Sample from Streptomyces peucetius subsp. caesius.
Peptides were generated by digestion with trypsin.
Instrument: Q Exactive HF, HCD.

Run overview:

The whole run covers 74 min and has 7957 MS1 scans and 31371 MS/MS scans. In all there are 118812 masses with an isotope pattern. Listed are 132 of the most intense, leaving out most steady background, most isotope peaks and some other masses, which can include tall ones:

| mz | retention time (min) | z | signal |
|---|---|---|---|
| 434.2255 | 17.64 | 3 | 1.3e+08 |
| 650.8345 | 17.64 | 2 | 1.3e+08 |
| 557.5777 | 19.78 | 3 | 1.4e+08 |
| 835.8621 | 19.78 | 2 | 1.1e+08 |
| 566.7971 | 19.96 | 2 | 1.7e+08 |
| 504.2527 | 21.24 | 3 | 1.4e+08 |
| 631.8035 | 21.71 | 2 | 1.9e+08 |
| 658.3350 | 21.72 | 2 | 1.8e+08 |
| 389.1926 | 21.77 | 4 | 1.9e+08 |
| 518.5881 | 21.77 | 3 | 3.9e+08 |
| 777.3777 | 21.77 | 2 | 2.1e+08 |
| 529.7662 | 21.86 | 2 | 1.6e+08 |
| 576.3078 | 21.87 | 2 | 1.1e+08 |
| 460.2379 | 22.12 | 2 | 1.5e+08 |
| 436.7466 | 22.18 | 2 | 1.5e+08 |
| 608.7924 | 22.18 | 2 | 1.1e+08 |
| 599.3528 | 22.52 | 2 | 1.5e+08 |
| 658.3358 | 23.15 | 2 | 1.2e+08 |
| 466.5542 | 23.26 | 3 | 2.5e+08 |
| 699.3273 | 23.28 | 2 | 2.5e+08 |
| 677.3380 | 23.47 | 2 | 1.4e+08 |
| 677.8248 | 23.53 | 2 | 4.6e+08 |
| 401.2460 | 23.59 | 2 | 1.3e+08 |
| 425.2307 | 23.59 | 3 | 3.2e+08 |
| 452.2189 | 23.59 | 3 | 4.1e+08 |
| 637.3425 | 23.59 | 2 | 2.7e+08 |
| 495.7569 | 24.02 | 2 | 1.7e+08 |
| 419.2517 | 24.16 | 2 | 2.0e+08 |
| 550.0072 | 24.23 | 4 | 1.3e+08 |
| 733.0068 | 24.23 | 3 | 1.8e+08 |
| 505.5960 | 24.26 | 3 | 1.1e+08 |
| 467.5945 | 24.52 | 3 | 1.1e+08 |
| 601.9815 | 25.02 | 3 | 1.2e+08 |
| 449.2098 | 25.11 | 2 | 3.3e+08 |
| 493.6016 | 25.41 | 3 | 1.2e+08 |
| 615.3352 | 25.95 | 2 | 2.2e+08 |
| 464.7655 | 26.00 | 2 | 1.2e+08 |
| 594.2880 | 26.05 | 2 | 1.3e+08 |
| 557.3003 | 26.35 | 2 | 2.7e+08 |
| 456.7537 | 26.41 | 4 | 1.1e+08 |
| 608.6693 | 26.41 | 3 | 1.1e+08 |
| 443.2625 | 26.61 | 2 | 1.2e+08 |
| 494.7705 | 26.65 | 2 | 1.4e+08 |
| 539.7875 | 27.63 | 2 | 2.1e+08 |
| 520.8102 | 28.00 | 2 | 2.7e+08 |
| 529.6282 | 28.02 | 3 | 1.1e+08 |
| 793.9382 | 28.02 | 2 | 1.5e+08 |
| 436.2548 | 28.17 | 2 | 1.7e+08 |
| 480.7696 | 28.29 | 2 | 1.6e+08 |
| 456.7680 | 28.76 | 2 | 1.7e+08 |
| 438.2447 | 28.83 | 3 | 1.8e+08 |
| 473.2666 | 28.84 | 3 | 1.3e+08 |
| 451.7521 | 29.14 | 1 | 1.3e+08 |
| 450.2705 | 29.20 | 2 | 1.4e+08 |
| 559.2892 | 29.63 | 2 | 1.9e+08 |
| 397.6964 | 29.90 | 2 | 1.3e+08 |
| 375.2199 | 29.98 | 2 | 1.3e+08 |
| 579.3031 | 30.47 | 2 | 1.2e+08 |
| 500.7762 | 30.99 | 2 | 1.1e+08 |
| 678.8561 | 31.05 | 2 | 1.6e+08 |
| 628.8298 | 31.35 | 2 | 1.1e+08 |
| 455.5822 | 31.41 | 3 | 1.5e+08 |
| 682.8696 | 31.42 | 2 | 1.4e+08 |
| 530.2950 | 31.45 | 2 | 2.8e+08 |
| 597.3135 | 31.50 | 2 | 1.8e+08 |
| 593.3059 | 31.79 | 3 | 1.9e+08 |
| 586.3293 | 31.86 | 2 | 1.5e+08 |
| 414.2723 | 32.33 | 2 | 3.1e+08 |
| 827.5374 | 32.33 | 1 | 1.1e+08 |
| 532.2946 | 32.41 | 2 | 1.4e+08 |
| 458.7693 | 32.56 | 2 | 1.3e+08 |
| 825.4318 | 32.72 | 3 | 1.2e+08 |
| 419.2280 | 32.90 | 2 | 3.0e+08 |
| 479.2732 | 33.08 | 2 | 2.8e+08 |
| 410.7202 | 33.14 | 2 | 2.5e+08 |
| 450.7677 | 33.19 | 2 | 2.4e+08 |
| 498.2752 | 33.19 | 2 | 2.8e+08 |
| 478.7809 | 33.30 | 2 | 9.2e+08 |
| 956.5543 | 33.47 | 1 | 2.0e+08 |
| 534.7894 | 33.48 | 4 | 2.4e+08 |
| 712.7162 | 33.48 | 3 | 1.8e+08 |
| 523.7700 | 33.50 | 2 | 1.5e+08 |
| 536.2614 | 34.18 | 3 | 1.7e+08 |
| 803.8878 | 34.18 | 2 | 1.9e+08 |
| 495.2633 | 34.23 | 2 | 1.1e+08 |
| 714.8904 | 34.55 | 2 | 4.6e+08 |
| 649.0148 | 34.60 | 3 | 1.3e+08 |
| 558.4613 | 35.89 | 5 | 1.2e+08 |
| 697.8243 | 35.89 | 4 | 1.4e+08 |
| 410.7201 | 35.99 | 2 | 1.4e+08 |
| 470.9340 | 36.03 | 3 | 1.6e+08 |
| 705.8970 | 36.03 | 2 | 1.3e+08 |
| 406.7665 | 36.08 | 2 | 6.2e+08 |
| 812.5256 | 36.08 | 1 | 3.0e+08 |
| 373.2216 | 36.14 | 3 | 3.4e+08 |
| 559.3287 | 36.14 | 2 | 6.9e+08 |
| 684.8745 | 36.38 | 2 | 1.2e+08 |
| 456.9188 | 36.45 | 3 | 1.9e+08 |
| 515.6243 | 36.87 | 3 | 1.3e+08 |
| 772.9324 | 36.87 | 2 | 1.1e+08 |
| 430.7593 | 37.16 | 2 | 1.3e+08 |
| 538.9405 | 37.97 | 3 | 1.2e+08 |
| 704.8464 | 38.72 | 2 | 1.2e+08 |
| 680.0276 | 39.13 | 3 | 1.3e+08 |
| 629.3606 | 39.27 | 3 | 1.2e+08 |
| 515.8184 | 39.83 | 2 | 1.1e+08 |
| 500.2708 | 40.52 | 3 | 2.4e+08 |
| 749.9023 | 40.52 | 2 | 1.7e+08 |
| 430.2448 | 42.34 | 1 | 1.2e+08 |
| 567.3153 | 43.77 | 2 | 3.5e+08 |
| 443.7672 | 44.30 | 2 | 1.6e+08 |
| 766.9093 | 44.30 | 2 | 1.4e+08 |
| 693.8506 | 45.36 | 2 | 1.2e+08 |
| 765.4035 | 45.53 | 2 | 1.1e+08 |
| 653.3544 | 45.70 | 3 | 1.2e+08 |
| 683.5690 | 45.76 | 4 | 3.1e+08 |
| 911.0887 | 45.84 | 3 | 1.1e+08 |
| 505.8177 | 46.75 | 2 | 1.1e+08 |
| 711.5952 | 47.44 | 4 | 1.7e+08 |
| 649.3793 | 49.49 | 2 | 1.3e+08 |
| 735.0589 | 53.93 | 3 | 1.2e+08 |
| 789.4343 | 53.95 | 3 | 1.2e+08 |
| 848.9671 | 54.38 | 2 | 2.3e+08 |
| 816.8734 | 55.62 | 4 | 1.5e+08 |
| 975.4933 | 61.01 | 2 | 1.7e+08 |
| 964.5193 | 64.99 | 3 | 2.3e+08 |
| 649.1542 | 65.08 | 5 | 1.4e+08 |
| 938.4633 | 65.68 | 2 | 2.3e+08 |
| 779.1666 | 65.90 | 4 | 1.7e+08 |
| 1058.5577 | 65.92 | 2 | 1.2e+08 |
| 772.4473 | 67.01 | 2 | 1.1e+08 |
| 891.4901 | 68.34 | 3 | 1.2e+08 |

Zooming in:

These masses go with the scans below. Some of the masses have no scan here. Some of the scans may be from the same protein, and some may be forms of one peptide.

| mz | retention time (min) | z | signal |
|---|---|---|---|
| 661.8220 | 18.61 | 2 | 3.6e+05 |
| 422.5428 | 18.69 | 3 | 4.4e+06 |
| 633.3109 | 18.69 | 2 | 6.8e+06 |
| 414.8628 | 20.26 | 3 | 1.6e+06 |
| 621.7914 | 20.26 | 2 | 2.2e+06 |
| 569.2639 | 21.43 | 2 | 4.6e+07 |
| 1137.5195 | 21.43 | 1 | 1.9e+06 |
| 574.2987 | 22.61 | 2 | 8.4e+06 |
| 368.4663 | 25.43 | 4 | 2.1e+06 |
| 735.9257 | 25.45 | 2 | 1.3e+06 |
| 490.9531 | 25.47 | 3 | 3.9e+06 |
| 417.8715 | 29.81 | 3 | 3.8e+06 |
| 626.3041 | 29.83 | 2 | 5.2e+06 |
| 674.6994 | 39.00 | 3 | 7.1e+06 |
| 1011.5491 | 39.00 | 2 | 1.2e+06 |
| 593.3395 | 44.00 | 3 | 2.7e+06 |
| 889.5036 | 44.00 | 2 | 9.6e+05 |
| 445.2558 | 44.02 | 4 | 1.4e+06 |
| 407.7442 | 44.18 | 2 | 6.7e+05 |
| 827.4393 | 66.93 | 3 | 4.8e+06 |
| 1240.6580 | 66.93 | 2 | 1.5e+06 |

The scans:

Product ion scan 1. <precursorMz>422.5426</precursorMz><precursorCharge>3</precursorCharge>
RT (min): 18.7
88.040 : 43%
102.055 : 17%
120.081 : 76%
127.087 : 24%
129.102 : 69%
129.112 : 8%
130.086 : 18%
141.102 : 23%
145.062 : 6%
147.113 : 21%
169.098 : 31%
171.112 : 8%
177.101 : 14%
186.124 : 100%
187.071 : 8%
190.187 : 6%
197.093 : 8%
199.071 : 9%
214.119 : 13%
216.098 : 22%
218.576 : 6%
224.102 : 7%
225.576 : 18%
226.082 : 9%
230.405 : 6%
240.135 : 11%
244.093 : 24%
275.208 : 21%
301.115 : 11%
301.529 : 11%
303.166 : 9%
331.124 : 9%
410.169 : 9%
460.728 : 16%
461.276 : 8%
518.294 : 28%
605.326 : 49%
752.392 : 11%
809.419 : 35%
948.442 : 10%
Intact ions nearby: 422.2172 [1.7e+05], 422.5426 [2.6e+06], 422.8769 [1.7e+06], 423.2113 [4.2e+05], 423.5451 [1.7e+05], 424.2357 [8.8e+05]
Identified fragments: y1+ +K (147.113), y2+ +K (275.208), y4+ +GE (461.276), y5+ +G (518.294), y6+ +S (605.326), y6++ (303.166), y7+ +F (752.392), y8+ +G (809.419), b2+ +NV (214.119), y1-H2O+ (129.102), y1-NH3+ (130.086), y9-H2O++ (460.728), b2-NH3+ (197.093), a2+ (186.124), int(SG) (145.062), int(EG) (187.071), int(NE-CO) (216.098), int(NE-H2O) (226.082), int(NE) (244.093), int(NEG) (301.115), int(SGGE) (331.124), imm E (102.055), imm F (120.081)
Top candidate: NVNEGFSGGEKK - 0.99

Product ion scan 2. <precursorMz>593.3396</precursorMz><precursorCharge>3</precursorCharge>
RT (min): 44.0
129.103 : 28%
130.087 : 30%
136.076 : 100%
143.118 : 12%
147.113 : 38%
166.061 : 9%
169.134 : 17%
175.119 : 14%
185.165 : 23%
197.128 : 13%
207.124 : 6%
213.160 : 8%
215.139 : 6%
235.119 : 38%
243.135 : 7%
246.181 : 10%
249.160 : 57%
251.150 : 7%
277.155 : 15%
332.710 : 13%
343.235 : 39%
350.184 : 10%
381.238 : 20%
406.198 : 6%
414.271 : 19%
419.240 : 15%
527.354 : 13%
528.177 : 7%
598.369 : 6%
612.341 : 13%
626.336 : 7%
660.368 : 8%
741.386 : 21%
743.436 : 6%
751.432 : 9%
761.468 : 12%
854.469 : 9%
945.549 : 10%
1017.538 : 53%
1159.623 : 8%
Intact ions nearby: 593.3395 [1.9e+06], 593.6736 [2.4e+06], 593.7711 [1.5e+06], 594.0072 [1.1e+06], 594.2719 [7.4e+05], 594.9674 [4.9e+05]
Identified fragments: y1+ +K (147.113), y2+ +V (246.181), y3+ +P (343.235), y4+ +A (414.271), y5+ +L (527.354), y6++ +H (332.710), y7+ +P (761.468), y7++ (381.238), y13++ (751.432), b2+ +YL (277.155), b3+ +E (406.198), b8+ (1017.538), y1-H2O+ (129.103), y1-NH3+ (130.087), a2+ (249.160), int(PV-CO) (169.134), int(PV) (197.128), int(PH-CO) (207.124), int(LE-CO) (215.139), int(PH) (235.119), int(LE) (243.135), int(HL) (251.150), int(PHLA) (419.240), imm Y (136.076)
Top candidate: YLELLNRDPHLAPVK - 0.98

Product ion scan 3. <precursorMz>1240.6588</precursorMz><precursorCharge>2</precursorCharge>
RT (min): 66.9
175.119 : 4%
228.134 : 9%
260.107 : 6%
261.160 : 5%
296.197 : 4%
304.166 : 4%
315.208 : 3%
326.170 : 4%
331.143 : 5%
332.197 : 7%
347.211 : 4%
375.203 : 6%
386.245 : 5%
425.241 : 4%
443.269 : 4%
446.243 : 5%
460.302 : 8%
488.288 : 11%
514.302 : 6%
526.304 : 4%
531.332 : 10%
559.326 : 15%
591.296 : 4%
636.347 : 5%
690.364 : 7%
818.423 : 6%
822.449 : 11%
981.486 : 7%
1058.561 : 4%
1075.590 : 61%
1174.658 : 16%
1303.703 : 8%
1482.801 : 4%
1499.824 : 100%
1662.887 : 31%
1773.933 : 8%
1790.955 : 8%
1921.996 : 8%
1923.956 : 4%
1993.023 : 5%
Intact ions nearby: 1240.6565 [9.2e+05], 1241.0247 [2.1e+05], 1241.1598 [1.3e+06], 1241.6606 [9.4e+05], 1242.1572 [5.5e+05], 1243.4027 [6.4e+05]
Identified fragments: y1+ +R (175.119), y5+ (636.347), y7+ +SV (822.449), y10+ +PGV (1075.590), y11+ +V (1174.658), y12+ +E (1303.703), y14+ +PV (1499.824), y15+ +Y (1662.887), y16+ +Q (1790.955), y17+ +M (1921.996), y18+ +A (1993.023), b3+ +AGV (228.134), b4+ +F (375.203), b5+ +L (488.288), b6+ +A (559.326), b7+ +M (690.364), b8+ +Q (818.423), b9+ +Y (981.486), y10-NH3+ (1058.561), y14-NH3+ (1482.801), y16-NH3+ (1773.933), a4+ (347.211), a6+ (531.332), int(MQ) (260.107), int(FL) (261.160), int(GVF) (304.166), int(PVE) (326.170), int(AMQ) (331.143), int(FLA) (332.197), int(PVEV) (425.241)
Top candidate: AGVFLAMQYPVEVPGVSVSNFLR - 0.99

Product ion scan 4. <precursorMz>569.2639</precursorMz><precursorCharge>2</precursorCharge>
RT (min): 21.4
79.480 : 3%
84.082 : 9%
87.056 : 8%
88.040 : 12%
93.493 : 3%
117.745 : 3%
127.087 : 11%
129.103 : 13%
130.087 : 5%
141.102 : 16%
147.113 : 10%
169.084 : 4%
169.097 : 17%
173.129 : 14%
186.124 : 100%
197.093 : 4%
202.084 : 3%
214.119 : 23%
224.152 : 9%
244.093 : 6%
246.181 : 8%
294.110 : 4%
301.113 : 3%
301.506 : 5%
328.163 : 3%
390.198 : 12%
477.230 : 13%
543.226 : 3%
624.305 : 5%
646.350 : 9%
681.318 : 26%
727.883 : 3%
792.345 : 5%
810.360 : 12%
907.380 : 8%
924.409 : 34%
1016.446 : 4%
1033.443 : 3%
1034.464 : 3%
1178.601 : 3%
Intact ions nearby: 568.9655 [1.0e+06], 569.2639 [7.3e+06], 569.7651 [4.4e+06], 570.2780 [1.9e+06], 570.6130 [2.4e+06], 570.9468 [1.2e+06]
Compared with scan 1, this peptide measures about 128.09 Da lighter. Shared peaks include scan 1's b2+ and y1+. Shifted by that mass: that scan's y5+ to 390.198 (y4+ here), y6+ to 477.230 (y5+ here), y7+ to 624.305 (y6+ here), y8+ to 681.318 (y7+ here).
Identified fragments: y1+ +K (147.113), y4+ +GGE (390.198), y5+ +S (477.230), y6+ +F (624.305), y7+ +G (681.318), y8+ +E (810.360), y9+ +N (924.409), b2+ +NV (214.119), b3+ +N (328.163), y1-H2O+ (129.103), y1-NH3+ (130.087), y8-H2O+ (792.345), y9-NH3+ (907.380), b2-NH3+ (197.093), a1+ (87.056), a2+ (186.124), int(SGG) (202.084), int(NE) (244.093), int(NEG) (301.113), imm K-NH3 (84.082)
Top candidate: NVNEGFSGGEK - 0.99

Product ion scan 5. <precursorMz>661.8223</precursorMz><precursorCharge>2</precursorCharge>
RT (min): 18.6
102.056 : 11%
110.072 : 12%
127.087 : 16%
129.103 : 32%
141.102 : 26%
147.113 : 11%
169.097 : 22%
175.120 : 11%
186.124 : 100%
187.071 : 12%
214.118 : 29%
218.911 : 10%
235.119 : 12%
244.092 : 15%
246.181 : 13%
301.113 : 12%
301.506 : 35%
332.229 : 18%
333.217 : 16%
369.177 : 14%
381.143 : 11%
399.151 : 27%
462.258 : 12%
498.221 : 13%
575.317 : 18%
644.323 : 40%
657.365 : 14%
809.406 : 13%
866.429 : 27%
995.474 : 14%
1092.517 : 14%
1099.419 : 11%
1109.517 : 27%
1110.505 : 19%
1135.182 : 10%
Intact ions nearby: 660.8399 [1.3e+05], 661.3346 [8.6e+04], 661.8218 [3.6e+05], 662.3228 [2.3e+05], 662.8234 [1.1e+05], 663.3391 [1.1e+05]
Compared with scan 1, this peptide measures about 57.02 Da heavier. Recurring here: scan 1's b2+ and y1+. Moved by the same mass: scan 1's y2+ to 332.229, y5+ to 575.317, y7+ to 809.406, y8+ to 866.429.
Identified fragments: y1+ +K (147.113), y2+ +K(+57.02) (332.229), y5+ +GGE (575.317), y7+ +FS (809.406), y8+ +G (866.429), y9+ +E (995.474), y10+ +N (1109.517), b2+ +NV (214.118), y1-H2O+ (129.103), y10-NH3+ (1092.517), a2+ (186.124), int(GGE) (244.092), int(NEG) (301.113), imm E (102.056)
Top candidate: NVNEGFSGGEK(+57.02)K - 0.75

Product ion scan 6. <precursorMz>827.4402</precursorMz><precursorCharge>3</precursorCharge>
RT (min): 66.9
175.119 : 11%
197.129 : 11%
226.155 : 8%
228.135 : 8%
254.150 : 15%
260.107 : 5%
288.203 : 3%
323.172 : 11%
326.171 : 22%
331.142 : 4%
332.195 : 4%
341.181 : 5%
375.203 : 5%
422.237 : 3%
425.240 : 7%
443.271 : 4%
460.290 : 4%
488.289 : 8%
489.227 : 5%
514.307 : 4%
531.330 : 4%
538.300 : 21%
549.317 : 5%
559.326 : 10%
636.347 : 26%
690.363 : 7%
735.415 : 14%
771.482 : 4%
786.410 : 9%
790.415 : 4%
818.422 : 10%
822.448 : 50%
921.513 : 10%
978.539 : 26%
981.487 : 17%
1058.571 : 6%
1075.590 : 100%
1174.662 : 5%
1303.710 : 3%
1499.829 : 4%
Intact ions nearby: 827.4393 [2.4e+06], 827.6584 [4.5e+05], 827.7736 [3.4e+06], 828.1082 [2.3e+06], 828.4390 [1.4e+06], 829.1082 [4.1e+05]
The same neutral mass as scan 3, at another charge and at about the same time. Recurring here: that scan's b9+, y1+, y5+, y7+, y10+, y11+, y12+ and y14+.
Identified fragments: y1+ +R (175.119), y2+ +L (288.203), y4+ +NF (549.317), y5+ +S (636.347), y6+ +V (735.415), y7+ +S (822.448), y8+ +V (921.513), y9+ +G (978.539), y10+ +P (1075.590), y10++ (538.300), y11+ +V (1174.662), y12+ +E (1303.710), y14+ +PV (1499.829), b3+ +AGV (228.135), b4+ +F (375.203), b5+ +L (488.289), b6+ +A (559.326), b7+ +M (690.363), b8+ +Q (818.422), b9+ +Y (981.487), y10-NH3+ (1058.571), a5+ (460.290), a6+ (531.330), int(PV) (197.129), int(VPG) (254.150), int(MQ) (260.107), int(PVE) (326.171), int(AMQ) (331.142), int(FLA) (332.195), int(PGVS) (341.181), int(PVEV) (425.240)
Top candidate: AGVFLAMQYPVEVPGVSVSNFLR - 0.99

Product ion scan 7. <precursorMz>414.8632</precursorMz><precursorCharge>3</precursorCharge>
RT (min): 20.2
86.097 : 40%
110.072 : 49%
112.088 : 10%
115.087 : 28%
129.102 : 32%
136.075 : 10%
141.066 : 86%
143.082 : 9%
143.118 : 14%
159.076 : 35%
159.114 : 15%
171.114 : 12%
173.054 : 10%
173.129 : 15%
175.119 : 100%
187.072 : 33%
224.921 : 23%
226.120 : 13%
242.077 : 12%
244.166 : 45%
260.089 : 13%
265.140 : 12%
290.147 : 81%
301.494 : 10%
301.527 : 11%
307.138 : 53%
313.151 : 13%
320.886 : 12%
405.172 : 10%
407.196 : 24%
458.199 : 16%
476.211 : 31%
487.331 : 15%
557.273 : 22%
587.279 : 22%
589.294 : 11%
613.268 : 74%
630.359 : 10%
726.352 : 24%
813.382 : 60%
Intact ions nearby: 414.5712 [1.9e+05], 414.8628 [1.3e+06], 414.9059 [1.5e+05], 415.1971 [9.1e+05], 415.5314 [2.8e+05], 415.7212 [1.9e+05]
Identified fragments: y1+ +R (175.119), y2+ +D (290.147), y3+ +D (405.172), y4+ +A (476.211), y5+ +H (613.268), y5++ (307.138), y6+ +I (726.352), y7+ +S (813.382), y7++ (407.196), b2+ +AD (187.072), y4-H2O+ (458.199), a2+ (159.076), int(DG) (173.054), int(DGS-H2O) (242.077), int(DGS) (260.089), imm L/I (86.097), imm H (110.072), imm R-NH3 (112.088)
Top candidate: ADGSVSIHADDR - 0.99

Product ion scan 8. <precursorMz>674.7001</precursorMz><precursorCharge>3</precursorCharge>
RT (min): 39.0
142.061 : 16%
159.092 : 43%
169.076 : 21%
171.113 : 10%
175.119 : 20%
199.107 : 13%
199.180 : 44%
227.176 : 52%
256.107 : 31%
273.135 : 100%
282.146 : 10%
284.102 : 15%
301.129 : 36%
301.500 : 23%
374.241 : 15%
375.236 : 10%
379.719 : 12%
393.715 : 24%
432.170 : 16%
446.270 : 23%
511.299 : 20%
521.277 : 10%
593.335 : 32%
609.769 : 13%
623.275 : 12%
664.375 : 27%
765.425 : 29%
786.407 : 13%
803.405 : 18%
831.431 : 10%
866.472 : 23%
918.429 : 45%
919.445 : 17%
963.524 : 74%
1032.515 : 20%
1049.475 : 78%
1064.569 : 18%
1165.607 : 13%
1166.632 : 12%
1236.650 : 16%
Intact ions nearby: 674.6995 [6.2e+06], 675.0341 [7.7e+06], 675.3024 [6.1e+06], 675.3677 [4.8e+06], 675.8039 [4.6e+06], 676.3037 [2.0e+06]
Identified fragments: y1+ +R (175.119), y3+ +LS (375.236), y4+ +A (446.270), y5+ +F (593.335), y6+ +A (664.375), y7+ +T (765.425), y8+ +T (866.472), y9+ +P (963.524), y10+ +T (1064.569), y11+ +T (1165.607), y12+ +A (1236.650), b2+ +IL (227.176), b7++ (393.715), b10-H2O++ (521.277), a2+ (199.180), int(TP-CO) (171.113), int(TP) (199.107)
Top candidate: ILVHDAHATTPTTAFALSR - 0.99

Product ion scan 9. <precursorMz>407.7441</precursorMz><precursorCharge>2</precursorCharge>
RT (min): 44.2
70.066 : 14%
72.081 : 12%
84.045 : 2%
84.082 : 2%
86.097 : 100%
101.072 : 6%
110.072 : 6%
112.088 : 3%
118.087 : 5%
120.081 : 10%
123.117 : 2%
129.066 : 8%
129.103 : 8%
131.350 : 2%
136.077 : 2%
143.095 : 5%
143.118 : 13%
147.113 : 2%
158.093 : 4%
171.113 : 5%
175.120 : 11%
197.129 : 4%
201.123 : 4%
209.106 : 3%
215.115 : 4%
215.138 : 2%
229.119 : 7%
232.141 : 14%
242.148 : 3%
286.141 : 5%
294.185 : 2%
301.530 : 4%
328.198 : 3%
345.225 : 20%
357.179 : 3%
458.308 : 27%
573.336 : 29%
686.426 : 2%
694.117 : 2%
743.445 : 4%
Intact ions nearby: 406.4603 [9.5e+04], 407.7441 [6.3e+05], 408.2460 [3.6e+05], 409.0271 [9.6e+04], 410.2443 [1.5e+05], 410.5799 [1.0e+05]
Identified fragments: y1+ +R (175.120), y3+ +AV (345.225), y4+ +I (458.308), y5+ +D (573.336), y6+ +L (686.426), y7+ +G (743.445), b2+ +AG (129.066), b3+ +L (242.148), b4+ +D (357.179), y1-NH3+ (158.093), y3-NH3+ (328.198), a2+ (101.072), int(GL-CO) (143.118), int(GL) (171.113), int(LD-CO) (201.123), int(LD) (229.119), int(GLD) (286.141), imm V (72.081), imm L/I (86.097), imm R-NH3 (112.088)
Top candidate: AGLDIAVR - 0.98

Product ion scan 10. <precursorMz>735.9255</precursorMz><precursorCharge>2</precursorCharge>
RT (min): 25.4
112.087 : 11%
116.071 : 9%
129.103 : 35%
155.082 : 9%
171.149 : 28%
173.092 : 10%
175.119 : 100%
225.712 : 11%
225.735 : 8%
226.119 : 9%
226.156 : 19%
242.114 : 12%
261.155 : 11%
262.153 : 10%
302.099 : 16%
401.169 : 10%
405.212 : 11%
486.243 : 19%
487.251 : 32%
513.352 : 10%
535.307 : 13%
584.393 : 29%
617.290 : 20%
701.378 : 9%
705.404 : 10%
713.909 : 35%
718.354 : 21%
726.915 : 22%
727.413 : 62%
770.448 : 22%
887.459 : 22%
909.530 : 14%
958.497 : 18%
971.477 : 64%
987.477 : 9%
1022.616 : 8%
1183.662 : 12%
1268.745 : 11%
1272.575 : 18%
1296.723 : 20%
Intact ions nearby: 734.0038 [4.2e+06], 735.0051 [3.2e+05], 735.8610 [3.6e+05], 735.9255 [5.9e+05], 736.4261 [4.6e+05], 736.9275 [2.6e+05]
Identified fragments: y1+ +R (175.119), y4+ +PKL (513.352), y5+ +A (584.393), y7+ +GE (770.448), b9+ (887.459), b10+ +A (958.497), b12+ +PK (1183.662), b13+ +L (1296.723), y8-NH3+ (909.530), y9-NH3+ (1022.616), b3-H2O+ (242.114), p-H2O++ (726.915), p-NH3++ (727.413), int(AT-H2O) (155.082), int(AT) (173.092), int(PK) (226.156), imm R-NH3 (112.087)
Top candidate: TSATAIRGEAPKLR - 0.90

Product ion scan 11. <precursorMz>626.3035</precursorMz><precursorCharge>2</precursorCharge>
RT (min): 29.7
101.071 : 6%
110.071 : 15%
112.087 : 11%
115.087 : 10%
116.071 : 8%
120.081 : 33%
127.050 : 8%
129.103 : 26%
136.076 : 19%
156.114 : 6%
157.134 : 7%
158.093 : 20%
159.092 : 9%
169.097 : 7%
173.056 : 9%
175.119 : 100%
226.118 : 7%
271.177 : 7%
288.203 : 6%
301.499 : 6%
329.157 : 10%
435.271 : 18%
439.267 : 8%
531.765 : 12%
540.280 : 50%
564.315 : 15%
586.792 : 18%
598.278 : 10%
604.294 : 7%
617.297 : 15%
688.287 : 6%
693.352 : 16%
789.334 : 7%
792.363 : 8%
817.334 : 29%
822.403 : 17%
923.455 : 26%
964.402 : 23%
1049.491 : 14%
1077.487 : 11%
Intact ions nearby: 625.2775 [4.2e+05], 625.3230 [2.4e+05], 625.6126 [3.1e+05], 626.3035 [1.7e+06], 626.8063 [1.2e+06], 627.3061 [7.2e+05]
Identified fragments: y1+ +R (175.119), y2+ +L (288.203), y3+ +F (435.271), y4+ +E (564.315), y5+ +E (693.352), y6+ +E (822.403), y7+ +T (923.455), y8++ +R (540.280), b2+ +GD (173.056), b3+ +R (329.157), b6+ +TEE (688.287), b7+ +E (817.334), b8+ +F (964.402), b9+ +L (1077.487), y1-NH3+ (158.093), y2-NH3+ (271.177), y8-NH3++ (531.765), a7+ (789.334), a9+ (1049.491), p-H2O++ (617.297), imm R-NH3 (112.087), imm F (120.081)
Top candidate: GDRTEEEFLR - 0.99

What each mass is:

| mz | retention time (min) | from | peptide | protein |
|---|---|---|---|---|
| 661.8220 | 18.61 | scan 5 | NVNEGFSGGEK(+57.02)K (uncertain) | sufC, if the peptide is right |
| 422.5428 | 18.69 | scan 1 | NVNEGFSGGEKK | sufC |
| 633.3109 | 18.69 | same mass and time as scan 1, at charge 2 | NVNEGFSGGEKK | sufC |
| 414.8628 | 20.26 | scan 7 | ADGSVSIHADDR | nucS |
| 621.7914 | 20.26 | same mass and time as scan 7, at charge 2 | ADGSVSIHADDR | nucS |
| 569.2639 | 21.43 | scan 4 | NVNEGFSGGEK | sufC |
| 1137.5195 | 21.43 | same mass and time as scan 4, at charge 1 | NVNEGFSGGEK | sufC |
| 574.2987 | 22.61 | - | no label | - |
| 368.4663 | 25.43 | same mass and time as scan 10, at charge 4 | TSATAIRGEAPKLR | sufC |
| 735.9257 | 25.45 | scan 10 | TSATAIRGEAPKLR | sufC |
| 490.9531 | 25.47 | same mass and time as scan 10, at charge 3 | TSATAIRGEAPKLR | sufC |
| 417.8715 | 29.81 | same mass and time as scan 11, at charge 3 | GDRTEEEFLR | - |
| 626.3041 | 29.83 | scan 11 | GDRTEEEFLR | - |
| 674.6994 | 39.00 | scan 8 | ILVHDAHATTPTTAFALSR | - |
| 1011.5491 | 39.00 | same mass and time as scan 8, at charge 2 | ILVHDAHATTPTTAFALSR | - |
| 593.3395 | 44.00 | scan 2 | YLELLNRDPHLAPVK | nucS |
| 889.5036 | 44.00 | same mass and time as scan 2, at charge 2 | YLELLNRDPHLAPVK | nucS |
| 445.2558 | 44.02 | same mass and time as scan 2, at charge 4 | YLELLNRDPHLAPVK | nucS |
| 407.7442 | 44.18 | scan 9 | AGLDIAVR | - |
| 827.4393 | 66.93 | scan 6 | AGVFLAMQYPVEVPGVSVSNFLR | sufC |
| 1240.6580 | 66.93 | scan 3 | AGVFLAMQYPVEVPGVSVSNFLR | sufC |

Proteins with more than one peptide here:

- Scans 1, 3, 4, 6 and 10: 4 peptides of Fe-S cluster assembly ATPase SufC (sufC, A0ABY6I3L4). These scans cover residues 84-120 and 143-154 of its 254 residues. Scan 5 may belong here too.
- Scans 2 and 7: 2 peptides of Endonuclease NucS (nucS, A0ABY6IBR6). These scans cover residues 31-42 and 164-178 of its 220 residues.